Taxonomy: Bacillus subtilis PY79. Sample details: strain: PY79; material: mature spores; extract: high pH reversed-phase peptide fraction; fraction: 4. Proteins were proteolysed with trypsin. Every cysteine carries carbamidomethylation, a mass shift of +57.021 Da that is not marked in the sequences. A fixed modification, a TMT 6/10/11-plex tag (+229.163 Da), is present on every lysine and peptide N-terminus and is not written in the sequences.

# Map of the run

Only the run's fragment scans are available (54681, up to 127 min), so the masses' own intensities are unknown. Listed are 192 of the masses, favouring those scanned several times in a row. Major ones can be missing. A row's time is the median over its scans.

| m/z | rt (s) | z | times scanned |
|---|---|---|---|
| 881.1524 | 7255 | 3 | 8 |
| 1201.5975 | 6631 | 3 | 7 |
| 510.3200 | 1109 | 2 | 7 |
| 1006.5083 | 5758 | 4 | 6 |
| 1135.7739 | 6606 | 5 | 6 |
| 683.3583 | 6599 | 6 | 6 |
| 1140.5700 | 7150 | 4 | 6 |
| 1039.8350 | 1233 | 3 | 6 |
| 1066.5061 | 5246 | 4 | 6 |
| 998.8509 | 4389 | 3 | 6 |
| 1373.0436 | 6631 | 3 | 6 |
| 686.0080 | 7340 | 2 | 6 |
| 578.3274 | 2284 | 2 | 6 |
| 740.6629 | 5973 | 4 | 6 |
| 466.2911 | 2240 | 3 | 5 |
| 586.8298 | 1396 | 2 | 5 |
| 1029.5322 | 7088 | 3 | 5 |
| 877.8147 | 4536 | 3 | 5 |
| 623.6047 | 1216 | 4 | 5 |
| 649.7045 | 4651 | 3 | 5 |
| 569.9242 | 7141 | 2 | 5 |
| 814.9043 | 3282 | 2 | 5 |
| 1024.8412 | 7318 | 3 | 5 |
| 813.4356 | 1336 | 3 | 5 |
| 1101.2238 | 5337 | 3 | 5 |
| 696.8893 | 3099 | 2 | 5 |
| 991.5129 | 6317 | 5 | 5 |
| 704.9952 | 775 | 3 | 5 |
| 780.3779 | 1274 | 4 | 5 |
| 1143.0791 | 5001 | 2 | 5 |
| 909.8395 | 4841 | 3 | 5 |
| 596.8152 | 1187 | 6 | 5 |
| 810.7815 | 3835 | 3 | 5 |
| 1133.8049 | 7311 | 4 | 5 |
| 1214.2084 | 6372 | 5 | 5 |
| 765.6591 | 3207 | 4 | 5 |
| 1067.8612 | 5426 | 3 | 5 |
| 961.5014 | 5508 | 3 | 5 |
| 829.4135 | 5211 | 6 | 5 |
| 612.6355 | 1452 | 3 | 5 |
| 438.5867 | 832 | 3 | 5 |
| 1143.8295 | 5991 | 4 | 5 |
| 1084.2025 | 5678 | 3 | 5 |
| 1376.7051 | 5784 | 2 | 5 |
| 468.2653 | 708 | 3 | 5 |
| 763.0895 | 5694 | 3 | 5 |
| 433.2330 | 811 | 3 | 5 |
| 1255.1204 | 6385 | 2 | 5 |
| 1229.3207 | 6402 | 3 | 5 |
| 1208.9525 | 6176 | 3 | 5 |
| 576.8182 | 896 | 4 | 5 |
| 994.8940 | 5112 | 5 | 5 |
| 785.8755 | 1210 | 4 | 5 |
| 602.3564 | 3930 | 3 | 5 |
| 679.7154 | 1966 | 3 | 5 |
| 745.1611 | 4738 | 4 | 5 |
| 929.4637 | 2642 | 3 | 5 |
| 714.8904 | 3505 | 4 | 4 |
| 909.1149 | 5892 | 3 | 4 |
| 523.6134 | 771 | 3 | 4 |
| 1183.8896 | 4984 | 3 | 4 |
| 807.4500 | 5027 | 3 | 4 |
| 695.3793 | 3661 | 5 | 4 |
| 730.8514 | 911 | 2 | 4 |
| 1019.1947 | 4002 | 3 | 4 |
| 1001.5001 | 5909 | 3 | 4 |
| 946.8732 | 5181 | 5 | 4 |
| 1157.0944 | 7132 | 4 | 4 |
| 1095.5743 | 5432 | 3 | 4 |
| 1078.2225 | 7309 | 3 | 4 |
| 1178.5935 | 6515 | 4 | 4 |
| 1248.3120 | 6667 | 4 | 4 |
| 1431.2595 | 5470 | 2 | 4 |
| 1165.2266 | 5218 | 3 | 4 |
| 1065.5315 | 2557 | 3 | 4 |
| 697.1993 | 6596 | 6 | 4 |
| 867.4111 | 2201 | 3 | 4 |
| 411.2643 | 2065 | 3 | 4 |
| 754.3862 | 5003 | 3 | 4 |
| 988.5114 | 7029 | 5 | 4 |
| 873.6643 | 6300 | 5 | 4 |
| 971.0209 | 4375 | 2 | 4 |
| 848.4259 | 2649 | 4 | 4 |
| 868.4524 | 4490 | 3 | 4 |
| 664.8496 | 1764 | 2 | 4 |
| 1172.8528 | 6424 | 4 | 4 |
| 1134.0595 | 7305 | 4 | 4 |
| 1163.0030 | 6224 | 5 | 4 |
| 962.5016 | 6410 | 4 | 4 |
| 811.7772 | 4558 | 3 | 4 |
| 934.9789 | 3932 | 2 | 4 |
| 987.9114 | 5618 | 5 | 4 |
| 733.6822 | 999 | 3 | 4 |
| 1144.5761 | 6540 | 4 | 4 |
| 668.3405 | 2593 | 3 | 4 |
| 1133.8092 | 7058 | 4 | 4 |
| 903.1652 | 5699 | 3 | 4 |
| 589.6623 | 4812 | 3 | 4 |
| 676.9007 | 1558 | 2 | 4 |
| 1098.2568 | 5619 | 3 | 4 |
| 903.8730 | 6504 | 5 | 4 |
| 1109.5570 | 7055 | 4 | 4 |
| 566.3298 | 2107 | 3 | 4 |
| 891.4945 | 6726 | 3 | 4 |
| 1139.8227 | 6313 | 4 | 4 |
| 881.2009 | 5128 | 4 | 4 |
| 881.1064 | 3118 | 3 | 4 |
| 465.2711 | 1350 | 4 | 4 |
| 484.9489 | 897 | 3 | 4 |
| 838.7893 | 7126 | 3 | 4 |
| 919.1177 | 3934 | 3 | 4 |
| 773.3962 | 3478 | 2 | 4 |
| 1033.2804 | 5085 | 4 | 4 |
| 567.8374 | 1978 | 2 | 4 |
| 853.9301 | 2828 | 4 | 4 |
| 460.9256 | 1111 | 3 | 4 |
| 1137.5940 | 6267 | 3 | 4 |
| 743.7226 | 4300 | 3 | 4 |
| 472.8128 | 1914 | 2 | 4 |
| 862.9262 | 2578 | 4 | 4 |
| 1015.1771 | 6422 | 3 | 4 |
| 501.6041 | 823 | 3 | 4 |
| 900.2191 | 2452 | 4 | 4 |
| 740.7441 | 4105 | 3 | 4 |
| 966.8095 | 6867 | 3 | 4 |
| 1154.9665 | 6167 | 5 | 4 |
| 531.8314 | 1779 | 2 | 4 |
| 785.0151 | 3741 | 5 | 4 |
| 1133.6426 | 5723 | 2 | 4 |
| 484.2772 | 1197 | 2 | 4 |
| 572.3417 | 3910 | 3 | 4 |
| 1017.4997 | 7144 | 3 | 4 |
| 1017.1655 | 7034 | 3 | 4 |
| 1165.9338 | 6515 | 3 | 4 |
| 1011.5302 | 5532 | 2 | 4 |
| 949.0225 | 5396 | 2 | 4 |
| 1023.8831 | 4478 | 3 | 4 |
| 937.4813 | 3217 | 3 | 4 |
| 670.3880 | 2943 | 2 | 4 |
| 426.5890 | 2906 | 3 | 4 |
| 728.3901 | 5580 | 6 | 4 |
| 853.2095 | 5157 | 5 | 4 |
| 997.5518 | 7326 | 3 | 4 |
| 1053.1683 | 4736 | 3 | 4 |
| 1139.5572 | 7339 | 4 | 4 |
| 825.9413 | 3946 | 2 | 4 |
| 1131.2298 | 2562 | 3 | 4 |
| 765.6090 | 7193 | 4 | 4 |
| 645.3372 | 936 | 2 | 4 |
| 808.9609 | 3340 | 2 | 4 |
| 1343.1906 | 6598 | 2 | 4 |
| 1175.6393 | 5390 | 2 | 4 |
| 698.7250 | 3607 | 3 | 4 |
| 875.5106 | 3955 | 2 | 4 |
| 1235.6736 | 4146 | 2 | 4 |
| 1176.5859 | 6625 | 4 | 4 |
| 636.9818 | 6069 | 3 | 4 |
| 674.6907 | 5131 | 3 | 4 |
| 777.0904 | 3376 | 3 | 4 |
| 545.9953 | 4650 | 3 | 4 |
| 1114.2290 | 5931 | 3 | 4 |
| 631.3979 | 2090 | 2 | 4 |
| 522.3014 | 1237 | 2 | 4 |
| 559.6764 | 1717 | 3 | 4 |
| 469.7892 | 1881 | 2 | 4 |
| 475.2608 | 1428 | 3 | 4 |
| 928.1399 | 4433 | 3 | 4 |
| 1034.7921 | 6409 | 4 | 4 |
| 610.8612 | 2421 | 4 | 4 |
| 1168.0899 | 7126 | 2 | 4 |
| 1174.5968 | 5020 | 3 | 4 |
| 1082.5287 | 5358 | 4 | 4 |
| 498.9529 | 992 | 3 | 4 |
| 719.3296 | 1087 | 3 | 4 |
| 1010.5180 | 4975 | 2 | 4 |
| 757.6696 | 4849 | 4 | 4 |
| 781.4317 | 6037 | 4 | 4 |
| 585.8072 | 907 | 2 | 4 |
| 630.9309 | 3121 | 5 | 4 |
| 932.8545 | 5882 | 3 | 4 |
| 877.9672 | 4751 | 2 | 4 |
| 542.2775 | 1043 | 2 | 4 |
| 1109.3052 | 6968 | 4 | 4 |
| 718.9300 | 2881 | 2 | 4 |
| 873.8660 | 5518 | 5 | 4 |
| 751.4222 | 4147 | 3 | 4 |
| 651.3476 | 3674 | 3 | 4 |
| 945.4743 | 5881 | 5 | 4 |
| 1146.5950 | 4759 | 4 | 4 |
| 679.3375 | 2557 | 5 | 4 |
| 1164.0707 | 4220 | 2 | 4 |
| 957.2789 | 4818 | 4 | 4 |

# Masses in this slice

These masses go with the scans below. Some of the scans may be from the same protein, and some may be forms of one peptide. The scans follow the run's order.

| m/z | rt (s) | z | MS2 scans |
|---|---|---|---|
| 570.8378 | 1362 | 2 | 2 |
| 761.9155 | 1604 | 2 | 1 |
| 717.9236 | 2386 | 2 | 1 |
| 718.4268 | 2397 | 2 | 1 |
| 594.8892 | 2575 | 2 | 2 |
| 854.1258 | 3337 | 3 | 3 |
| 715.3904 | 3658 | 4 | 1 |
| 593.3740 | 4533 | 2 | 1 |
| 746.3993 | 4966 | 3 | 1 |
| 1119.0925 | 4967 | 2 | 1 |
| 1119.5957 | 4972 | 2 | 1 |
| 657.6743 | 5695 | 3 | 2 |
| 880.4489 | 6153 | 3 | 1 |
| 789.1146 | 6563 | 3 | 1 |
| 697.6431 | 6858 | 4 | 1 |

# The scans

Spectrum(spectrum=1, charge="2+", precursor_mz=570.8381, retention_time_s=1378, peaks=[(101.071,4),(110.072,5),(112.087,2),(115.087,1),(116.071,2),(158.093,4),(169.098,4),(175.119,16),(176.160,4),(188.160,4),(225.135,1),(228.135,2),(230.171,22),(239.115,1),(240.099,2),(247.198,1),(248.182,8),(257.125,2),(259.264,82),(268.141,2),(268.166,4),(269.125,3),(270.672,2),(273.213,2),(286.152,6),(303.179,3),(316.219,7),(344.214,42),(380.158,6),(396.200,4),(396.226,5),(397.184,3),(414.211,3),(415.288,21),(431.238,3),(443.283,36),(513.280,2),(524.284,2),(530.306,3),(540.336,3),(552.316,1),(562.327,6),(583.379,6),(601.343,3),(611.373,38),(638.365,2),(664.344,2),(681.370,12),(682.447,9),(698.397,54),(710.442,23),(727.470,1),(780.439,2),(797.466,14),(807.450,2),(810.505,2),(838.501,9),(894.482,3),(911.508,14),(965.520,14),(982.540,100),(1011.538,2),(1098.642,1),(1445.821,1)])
Peptide call: NVPAVQQR (high, 99%)
Peak identities: 698.397 is y6+, 344.214 is b1+, 611.373 is b4+, 443.283 is b2+, 710.442 is b5+, 230.171 is whole tag, 415.288 is a2+, 175.119 is y1+, 797.466 is y7+, 681.370 is y6-NH3+, 838.501 is b6+, 682.447 is a5+, 316.219 is a1+, 286.152 is y2-NH3+, 562.327 is prec-NH3++, 583.379 is a4+, 396.226 is int. PAVQ, 158.093 is y1-NH3+, 101.071 is imm(Q), 169.098 is int. PA, 268.166 is int. VPA, 303.179 is y2+, 414.211 is y3-NH3+, 601.343 is y5+, 431.238 is y3+, 540.336 is b3+, 530.306 is y4+, 524.284 is int. PAVQQ, 257.125 is int. QQ, 228.135 is int. VQ, 810.505 is a6+, 513.280 is y4-NH3+, 112.087 is imm(R-NH3), 780.439 is y7-NH3+

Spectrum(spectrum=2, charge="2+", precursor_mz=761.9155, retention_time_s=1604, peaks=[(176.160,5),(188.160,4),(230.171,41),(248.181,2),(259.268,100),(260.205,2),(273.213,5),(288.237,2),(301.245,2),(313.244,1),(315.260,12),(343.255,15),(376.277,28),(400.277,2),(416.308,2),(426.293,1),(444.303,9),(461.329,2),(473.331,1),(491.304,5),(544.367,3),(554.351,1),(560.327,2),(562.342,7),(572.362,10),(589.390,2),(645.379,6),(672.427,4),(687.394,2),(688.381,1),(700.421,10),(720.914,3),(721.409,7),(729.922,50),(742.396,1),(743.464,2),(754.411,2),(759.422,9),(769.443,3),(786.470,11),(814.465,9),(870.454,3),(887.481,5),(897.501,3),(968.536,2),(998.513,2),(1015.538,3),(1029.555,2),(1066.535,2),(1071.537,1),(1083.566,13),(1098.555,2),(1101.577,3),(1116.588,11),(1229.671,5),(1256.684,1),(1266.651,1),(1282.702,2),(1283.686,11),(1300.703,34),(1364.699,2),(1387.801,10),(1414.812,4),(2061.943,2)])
Peptide call: LTQQNM[+15.9949]ADK (high, 99%)
Peak identities: 729.922 is prec-CH4SO++, 230.171 is whole tag, 376.277 is y1+, 343.255 is b1+, 1083.566 is b8-CH4SO+, 315.260 is a1+, 786.470 is a5+, 1116.588 is y8-CH4SO+, 700.421 is b4+, 572.362 is b3+, 444.303 is b2+, 814.465 is b5+, 759.422 is y5-CH4SO+, 562.342 is y3+, 645.379 is y4-CH4SO+, 491.304 is y2+, 887.481 is y6-CH4SO+, 672.427 is a4+, 897.501 is b6-CH4SO+, 1015.538 is y7-CH4SO+, 544.367 is a3+, 416.308 is a2+, 968.536 is b7-CH4SO+, 554.351 is b3-H2O+, 426.293 is b2-H2O+

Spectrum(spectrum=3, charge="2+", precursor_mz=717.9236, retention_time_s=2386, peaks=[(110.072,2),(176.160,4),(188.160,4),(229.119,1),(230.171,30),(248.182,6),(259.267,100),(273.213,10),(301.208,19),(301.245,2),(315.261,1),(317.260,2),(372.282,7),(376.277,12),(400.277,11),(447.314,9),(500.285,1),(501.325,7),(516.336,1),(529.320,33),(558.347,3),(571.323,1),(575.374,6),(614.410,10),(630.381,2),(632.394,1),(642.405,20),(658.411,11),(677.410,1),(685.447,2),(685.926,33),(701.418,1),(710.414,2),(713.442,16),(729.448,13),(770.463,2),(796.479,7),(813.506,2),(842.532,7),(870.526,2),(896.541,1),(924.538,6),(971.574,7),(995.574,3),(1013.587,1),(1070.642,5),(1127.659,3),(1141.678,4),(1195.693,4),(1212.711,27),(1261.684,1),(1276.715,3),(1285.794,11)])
Peptide call: AVEIAM[+15.9949]QAK (high, 99%)
Peak identities: 685.926 is prec-CH4SO++, 529.320 is b3+, 230.171 is whole tag, 642.405 is b4+, 301.208 is b1+, 713.442 is b5+, 729.448 is y5-CH4SO+, 376.277 is y1+, 658.411 is y4-CH4SO+, 400.277 is b2+, 614.410 is a4+, 273.213 is a1+, 447.314 is y2+, 796.479 is b6-CH4SO+, 971.574 is y7-CH4SO+, 842.532 is y6-CH4SO+, 501.325 is a3+, 372.282 is a2+, 575.374 is y3+, 924.538 is b7-CH4SO+, 1070.642 is y8-CH4SO+, 995.574 is b8-CH4SO+, 558.347 is y3-NH3+, 685.447 is a5+

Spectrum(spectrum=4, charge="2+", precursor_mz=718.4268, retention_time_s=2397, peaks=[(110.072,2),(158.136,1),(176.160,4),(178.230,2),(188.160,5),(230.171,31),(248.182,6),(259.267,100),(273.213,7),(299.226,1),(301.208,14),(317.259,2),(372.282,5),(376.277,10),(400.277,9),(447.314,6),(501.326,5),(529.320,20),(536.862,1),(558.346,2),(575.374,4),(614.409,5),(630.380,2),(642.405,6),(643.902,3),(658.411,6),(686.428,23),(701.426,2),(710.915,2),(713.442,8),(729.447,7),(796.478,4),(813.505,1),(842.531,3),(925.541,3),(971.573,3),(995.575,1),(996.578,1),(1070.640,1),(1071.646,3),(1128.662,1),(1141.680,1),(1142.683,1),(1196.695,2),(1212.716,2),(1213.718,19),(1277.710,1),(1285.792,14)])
Peptide call: AVEIAM[+15.9949]QAK as its M+1 isotope (high, 99%)
Peak identities: 230.171 is whole tag, 529.320 is b3+, 301.208 is b1+, 376.277 is y1+, 400.277 is b2+, 713.442 is b5+, 273.213 is a1+, 729.447 is y5-CH4SO+, 658.411 is y4-CH4SO+, 447.314 is y2+, 642.405 is b4+, 614.409 is a4+, 372.282 is a2+, 501.326 is a3+, 575.374 is y3+, 796.478 is b6-CH4SO+, 1071.646 is y8-CH4SO+ isotope, 971.573 is y7-CH4SO+, 842.531 is y6-CH4SO+, 558.346 is y3-NH3+, 1070.640 is y8-CH4SO+, 996.578 is b8-CH4SO+ isotope, 995.575 is b8-CH4SO+

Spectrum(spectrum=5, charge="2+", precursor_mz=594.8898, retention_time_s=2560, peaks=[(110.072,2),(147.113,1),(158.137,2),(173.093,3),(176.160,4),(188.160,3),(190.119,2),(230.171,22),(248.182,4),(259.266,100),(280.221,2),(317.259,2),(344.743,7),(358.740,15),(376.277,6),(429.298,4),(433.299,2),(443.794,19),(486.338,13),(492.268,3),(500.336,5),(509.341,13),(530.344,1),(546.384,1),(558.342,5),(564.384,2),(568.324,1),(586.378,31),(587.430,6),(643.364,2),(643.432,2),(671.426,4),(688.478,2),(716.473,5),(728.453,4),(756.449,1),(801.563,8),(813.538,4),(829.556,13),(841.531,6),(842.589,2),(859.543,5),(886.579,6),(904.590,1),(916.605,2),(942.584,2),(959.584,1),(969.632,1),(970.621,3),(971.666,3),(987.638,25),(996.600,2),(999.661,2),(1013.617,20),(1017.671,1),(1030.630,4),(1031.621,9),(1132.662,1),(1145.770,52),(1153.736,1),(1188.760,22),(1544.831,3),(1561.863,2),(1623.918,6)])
Peptide call: not identified

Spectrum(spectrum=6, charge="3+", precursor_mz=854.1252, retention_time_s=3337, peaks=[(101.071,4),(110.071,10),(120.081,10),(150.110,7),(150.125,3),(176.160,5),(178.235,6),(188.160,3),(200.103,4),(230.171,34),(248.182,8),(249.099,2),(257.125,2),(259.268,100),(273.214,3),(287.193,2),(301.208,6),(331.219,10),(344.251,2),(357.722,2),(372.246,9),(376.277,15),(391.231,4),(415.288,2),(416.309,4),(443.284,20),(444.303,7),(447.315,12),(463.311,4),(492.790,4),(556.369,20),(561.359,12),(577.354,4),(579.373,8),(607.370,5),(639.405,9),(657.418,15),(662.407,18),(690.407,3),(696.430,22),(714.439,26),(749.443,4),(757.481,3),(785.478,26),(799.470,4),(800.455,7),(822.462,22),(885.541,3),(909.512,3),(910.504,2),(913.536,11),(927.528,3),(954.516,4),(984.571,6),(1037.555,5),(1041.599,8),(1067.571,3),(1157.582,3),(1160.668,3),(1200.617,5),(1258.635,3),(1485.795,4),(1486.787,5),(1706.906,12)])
Peptide call: AAALTGAQAGFLTN[+0.9840]DQHTNAK as its M+1 isotope (fairly high, 90%)
Peak identities: 230.171 is whole tag, 714.439 is b6+, 785.478 is b7+, 696.430 is b6-H2O+, 443.284 is b3+, 556.369 is b4+, 662.407 is y4+, 657.418 is b5+, 376.277 is y1+, 447.315 is y2+, 561.359 is y3+, 913.536 is b8+, 110.071 is imm(H), 120.081 is imm(F), 372.246 is b2+, 639.405 is b5-H2O+, 1041.599 is b10+, 301.208 is b1+, 984.571 is b9+, 799.470 is y5+, 101.071 is imm(Q), 391.231 is y5-H2O++, 200.103 is int. AQ, 1157.582 is y8+, 757.481 is a7+, 909.512 is y6-H2O+, 1258.635 is y9+, 927.528 is y6+, 273.214 is a1+, 885.541 is a8+, 910.504 is y6-NH3+, 257.125 is int. GAQ, 415.288 is a3+, 344.251 is a2+

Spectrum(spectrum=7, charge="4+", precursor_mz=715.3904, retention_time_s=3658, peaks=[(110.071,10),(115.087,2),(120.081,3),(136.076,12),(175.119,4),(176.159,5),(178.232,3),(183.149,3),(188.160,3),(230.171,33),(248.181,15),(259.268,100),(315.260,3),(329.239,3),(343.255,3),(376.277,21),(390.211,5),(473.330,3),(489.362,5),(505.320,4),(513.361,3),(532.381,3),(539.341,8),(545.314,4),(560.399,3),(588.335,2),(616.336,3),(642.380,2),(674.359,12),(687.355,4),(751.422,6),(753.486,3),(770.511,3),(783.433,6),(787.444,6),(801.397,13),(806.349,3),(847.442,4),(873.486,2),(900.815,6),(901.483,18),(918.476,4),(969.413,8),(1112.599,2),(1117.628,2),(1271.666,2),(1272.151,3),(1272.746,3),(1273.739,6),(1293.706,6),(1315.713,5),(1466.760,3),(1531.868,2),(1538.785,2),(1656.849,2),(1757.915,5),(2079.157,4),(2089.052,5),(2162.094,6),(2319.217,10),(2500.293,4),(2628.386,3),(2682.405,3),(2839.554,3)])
Peptide call: LGITRPAYTAYELGSREPDYK (high, 99%)
Peak identities: 230.171 is whole tag, 376.277 is y1+, 136.076 is imm(Y), 539.341 is y2+, 783.433 is b12++, 1293.706 is y9+, 751.422 is y4+, 2089.052 is y16+, 513.361 is b3+, 343.255 is b1+, 315.260 is a1+, 753.486 is b5-NH3+, 770.511 is b5+, 1656.849 is y12+

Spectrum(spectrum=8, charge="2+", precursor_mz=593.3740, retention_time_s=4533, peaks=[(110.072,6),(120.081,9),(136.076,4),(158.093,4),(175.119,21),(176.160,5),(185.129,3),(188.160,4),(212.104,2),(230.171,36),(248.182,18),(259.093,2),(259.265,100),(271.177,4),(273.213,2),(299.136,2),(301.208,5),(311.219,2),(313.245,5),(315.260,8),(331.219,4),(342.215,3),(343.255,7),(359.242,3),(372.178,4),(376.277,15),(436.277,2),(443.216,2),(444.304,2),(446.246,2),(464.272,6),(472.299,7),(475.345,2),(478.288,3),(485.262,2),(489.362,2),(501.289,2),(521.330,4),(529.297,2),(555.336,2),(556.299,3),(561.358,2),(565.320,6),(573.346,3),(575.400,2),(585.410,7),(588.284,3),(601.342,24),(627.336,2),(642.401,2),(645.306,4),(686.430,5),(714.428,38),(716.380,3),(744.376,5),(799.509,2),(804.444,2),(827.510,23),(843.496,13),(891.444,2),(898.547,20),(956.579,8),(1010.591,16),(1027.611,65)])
Peptide call: IEELIAIR (high, 99%)
Peak identities: 714.428 is b4+, 230.171 is whole tag, 601.342 is b3+, 827.510 is b5+, 175.119 is y1+, 898.547 is b6+, 843.496 is y7+, 315.260 is a1+, 585.410 is y5+, 343.255 is b1+, 472.299 is b2+, 686.430 is a4+, 271.177 is y2-NH3+, 158.093 is y1-NH3+, 372.178 is int. EEL, 573.346 is a3+, 342.215 is y3-NH3+, 359.242 is y3+, 444.304 is a2+, 485.262 is int. EELI

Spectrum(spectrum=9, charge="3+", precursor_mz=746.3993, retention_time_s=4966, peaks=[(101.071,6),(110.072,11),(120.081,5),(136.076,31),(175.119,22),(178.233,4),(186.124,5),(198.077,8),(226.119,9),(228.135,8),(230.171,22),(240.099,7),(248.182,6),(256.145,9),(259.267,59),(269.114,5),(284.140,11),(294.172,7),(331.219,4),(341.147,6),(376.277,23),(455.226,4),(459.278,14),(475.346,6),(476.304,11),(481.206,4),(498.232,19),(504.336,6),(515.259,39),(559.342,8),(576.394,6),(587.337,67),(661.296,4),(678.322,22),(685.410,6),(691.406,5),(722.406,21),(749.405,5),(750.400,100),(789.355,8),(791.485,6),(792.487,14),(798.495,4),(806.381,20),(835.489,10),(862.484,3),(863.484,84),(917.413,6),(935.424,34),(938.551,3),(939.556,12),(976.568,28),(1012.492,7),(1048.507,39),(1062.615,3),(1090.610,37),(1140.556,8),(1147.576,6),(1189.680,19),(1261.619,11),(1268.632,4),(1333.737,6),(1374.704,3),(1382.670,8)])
Peptide call: TQQYLLNVLEQYPQDR (high, 99%)
Peak identities: 750.400 is b4+, 863.484 is b5+, 587.337 is b3+, 1048.507 is y8+, 515.259 is y4+, 1090.610 is b7+, 935.424 is y7+, 136.076 is imm(Y), 976.568 is b6+, 678.322 is y5+, 230.171 is whole tag, 175.119 is y1+, 722.406 is a4+, 806.381 is y6+, 498.232 is y4-NH3+, 1189.680 is b8+, 459.278 is b2+, 1261.619 is y10+, 835.489 is a5+, 226.119 is int. PQ, 789.355 is y6-NH3+, 228.135 is int. LN, 559.342 is a3+, 1147.576 is y9+, 917.413 is y7-H2O+, 101.071 is imm(Q), 341.147 is int. PQD, 331.219 is b1+, 661.296 is y5-NH3+, 1374.704 is y11+, 1062.615 is a7+

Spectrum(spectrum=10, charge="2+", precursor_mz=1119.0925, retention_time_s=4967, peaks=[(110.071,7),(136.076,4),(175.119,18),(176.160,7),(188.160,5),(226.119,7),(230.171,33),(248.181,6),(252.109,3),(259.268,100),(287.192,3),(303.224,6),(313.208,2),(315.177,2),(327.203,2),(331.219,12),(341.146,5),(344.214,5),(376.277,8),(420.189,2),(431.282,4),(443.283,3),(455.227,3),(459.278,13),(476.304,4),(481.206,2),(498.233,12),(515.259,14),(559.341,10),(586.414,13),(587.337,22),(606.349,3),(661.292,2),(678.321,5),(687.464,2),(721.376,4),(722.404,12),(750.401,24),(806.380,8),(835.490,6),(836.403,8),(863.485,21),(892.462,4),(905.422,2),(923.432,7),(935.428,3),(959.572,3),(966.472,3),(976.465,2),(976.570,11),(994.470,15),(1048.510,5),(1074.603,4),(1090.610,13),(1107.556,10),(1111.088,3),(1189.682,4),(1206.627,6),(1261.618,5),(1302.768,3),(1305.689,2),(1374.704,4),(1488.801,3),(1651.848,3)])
Same neutral mass as scan 9, in a different charge state and at about the same time. Recurring here: that scan's y1+, y4+, y5+, y6+, y7+, y8+, y10+ and y11+.
Peptide call: TQQYLLNVLEQYPQDR (high, 99%)
Peak identities: 230.171 is whole tag, 750.401 is b4+, 587.337 is b3+, 863.485 is b5+, 175.119 is y1+, 515.259 is y4+, 459.278 is b2+, 1090.610 is b7+, 498.233 is y4-NH3+, 722.404 is a4+, 331.219 is b1+, 976.570 is b6+, 559.341 is a3+, 806.380 is y6+, 226.119 is int. PQ, 303.224 is a1+, 835.490 is a5+, 678.321 is y5+, 1048.510 is y8+, 341.146 is int. PQD, 1261.618 is y10+, 1374.704 is y11+, 136.076 is imm(Y), 1189.682 is b8+, 431.282 is a2+, 935.428 is y7+, 1302.768 is b9+, 420.189 is int. QQY, 661.292 is y5-NH3+, 327.203 is int. LNV

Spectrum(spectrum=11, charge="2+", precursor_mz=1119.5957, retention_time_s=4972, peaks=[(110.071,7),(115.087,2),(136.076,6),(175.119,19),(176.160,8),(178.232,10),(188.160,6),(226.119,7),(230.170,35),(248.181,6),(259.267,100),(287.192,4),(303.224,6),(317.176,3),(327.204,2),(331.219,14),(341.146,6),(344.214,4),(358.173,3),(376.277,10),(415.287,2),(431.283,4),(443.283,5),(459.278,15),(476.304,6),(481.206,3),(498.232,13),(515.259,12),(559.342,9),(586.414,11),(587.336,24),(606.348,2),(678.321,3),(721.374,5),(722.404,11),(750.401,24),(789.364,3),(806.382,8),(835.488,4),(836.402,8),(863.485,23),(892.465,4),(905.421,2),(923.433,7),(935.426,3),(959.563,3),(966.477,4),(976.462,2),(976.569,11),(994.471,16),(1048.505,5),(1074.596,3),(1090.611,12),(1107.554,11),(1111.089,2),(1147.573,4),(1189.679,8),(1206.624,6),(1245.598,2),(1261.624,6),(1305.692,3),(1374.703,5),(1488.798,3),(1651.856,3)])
Peptide call: TQQYLLNVLEQYPQDR as its M+1 isotope (high, 99%)
Peak identities: 230.170 is whole tag, 587.336 is b3+, 750.401 is b4+, 863.485 is b5+, 175.119 is y1+, 459.278 is b2+, 331.219 is b1+, 498.232 is y4-NH3+, 515.259 is y4+, 1090.611 is b7+, 722.404 is a4+, 976.569 is b6+, 559.342 is a3+, 1189.679 is b8+, 806.382 is y6+, 226.119 is int. PQ, 303.224 is a1+, 341.146 is int. PQD, 1261.624 is y10+, 136.076 is imm(Y), 1374.703 is y11+, 1048.505 is y8+, 835.488 is a5+, 431.283 is a2+, 1147.573 is y9+, 678.321 is y5+, 935.426 is y7+, 327.204 is int. LNV

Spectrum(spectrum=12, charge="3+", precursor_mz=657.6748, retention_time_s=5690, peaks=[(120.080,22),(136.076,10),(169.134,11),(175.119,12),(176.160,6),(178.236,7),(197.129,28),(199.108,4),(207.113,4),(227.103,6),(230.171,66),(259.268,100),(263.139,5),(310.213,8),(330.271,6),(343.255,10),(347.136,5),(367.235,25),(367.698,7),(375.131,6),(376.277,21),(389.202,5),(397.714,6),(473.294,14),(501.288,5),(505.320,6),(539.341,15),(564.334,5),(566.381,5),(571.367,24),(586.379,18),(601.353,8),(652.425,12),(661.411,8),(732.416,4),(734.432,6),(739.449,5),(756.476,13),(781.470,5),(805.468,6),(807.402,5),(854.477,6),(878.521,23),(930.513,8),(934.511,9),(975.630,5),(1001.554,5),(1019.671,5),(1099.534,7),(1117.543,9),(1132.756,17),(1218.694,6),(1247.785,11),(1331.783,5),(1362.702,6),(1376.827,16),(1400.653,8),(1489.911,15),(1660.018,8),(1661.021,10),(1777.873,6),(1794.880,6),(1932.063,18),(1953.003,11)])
Peptide call: NLGSLTDAYEEIFNR (fairly high, 90%)
Peak identities: 230.171 is whole tag, 120.080 is imm(F), 175.119 is y1+, 136.076 is imm(Y), 601.353 is b4+, 930.513 is b7+, 807.402 is y6+, 1001.554 is b8+

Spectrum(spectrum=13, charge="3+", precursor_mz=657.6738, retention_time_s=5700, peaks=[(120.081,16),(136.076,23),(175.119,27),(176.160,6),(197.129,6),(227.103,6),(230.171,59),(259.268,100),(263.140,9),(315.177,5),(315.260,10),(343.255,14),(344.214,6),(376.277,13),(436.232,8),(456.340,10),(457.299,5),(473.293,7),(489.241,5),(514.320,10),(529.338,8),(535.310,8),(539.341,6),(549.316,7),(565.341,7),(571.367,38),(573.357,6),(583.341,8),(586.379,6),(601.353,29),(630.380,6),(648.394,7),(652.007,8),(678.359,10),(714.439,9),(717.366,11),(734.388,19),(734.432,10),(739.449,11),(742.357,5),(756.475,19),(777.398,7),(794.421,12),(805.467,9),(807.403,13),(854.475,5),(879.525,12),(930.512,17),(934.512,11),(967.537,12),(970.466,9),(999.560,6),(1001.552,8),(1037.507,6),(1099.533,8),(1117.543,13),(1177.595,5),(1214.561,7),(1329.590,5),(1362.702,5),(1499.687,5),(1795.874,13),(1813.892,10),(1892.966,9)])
The same precursor as scan 12 and at about the same time. The peaks in common include that scan's b4+, b7+, b8+, y1+ and y6+.
Peptide call: NLGSLTDAYEEIFNR (high, 99%)
Peak identities: 230.171 is whole tag, 601.353 is b4+, 175.119 is y1+, 136.076 is imm(Y), 930.512 is b7+, 120.081 is imm(F), 807.403 is y6+, 678.359 is y5+, 514.320 is b3+, 714.439 is b5+, 970.466 is y7+, 436.232 is y3+, 1001.552 is b8+, 583.341 is b4-H2O+, 549.316 is y4+, 344.214 is b1+, 573.357 is a4+, 457.299 is b2+

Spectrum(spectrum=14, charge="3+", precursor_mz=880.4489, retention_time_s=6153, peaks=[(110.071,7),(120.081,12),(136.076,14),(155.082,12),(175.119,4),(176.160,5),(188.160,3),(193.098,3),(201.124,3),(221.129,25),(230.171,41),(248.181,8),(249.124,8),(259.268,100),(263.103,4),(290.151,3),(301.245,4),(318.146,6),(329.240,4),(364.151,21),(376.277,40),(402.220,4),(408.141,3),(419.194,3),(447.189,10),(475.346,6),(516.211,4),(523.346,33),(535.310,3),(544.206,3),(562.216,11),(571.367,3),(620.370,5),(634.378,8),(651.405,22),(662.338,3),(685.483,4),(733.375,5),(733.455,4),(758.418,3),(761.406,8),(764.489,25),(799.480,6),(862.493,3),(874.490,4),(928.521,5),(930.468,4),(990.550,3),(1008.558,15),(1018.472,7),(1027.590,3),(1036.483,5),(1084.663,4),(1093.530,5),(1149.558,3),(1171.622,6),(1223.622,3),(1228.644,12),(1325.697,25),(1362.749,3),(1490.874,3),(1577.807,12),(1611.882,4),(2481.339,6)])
Peptide call: GDPYATDSLLGLLYGDQSAISPR as its M+1 isotope (fairly high, 85%)
Peak identities: 230.171 is whole tag, 136.076 is imm(Y), 1018.472 is b8-H2O+, 1093.530 is y10+, 1036.483 is b8+, 733.375 is b5+, 930.468 is y9+, 175.119 is y1+, 402.220 is b2+, 758.418 is y7+, 1149.558 is b9+, 662.338 is b4+

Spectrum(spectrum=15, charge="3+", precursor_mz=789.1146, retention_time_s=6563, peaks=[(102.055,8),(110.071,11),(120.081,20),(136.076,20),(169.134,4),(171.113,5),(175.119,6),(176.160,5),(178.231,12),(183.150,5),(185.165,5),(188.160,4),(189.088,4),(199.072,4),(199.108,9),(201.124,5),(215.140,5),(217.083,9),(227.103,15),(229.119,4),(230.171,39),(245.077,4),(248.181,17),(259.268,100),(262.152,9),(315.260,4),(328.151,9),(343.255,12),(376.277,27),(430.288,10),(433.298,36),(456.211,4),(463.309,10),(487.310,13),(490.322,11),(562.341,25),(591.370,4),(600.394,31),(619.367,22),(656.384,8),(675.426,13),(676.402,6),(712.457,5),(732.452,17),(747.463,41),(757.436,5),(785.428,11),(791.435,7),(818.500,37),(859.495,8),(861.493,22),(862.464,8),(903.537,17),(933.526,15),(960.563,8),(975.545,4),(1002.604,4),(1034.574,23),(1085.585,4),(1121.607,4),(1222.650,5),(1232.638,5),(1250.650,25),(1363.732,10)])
Peptide call: SGLLFAN[+0.9840]TSELVIDLEGK (high, 99%)
Peak identities: 747.463 is b5+, 230.171 is whole tag, 818.500 is b6+, 433.298 is y2+, 600.394 is b4+, 376.277 is y1+, 1250.650 is b10+, 562.341 is y3+, 1034.574 is b8+, 120.081 is imm(F), 903.537 is y6+, 933.526 is b7+, 675.426 is y4+, 487.310 is b3+, 1363.732 is b11+, 217.083 is int. N[+0.9840]T, 102.055 is imm(E), 201.124 is int. ID-CO, 1222.650 is a10+, 171.113 is int. GL, 1232.638 is b10-H2O+, 1121.607 is b9+, 199.072 is int. N[+0.9840]T-H2O, 189.088 is int. TS, 229.119 is int. ID, 1002.604 is y7+

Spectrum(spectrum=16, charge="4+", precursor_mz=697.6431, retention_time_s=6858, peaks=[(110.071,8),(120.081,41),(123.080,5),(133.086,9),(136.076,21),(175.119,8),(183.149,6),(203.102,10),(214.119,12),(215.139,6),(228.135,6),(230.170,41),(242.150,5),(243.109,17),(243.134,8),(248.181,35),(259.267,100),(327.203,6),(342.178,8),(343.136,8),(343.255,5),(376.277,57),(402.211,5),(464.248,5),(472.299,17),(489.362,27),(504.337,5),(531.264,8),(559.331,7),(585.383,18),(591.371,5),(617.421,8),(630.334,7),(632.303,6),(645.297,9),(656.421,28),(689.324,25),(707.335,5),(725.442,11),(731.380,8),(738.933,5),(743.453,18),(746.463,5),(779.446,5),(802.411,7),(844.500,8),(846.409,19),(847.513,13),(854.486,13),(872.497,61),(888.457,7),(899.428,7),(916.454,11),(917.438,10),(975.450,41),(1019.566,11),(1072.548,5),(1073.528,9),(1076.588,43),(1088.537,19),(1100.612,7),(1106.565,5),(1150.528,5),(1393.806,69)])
Peptide call: DGEVTDEILQAALEIITEQLK as its M+1 isotope (high, 98%)
Peak identities: 376.277 is y1+, 230.170 is whole tag, 975.450 is b7+, 489.362 is y2+, 1088.537 is b8+, 846.409 is b6+, 847.513 is y5+, 531.264 is b3+, 731.380 is b5+, 617.421 is y3+, 630.334 is b4+, 746.463 is y4+

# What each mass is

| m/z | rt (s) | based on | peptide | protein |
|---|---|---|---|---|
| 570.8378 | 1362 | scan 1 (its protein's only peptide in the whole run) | NVPAVQQR | ydbM (rests on one peptide) |
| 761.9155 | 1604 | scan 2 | LTQQNM[+15.9949]ADK | yqaE |
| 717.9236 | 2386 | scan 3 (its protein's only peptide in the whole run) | AVEIAM[+15.9949]QAK | dapG (rests on one peptide) |
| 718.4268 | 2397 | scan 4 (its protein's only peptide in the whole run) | AVEIAM[+15.9949]QAK as its M+1 isotope | dapG (rests on one peptide) |
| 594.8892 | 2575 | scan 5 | unknown | - |
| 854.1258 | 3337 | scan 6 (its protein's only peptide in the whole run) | AAALTGAQAGFLTN[+0.9840]DQHTNAK as its M+1 isotope | dapG (rests on one peptide) |
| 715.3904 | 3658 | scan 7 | LGITRPAYTAYELGSREPDYK | yqaE |
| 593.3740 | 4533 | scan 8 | IEELIAIR | ykuR |
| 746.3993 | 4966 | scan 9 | TQQYLLNVLEQYPQDR | ykuR |
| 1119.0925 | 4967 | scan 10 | TQQYLLNVLEQYPQDR | ykuR |
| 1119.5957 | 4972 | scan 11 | TQQYLLNVLEQYPQDR as its M+1 isotope | ykuR |
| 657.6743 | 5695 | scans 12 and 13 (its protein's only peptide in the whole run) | NLGSLTDAYEEIFNR | purC (rests on one peptide) |
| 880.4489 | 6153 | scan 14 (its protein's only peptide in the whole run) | GDPYATDSLLGLLYGDQSAISPR as its M+1 isotope | dapG (rests on one peptide) |
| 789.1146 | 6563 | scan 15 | SGLLFAN[+0.9840]TSELVIDLEGK | ykuR |
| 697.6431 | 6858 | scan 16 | DGEVTDEILQAALEIITEQLK as its M+1 isotope | yqaE |

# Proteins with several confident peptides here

- Scans 2, 7 and 16: 3 peptides of Uncharacterized HTH-type transcriptional regulator YqaE (yqaE, P45902). These scans cover residues 15-44 and 89-109 of its 116 residues.
- Scans 3, 4, 6 and 14: 3 peptides of Aspartokinase 1 (dapG, Q04795). These scans cover residues 47-69, 97-117 and 220-228 of its 404 residues.
- Scans 8, 9, 10, 11 and 15: 3 peptides of N-acetyldiaminopimelate deacetylase (ykuR, O34916). These scans cover residues 3-10, 26-41 and 168-185 of its 374 residues.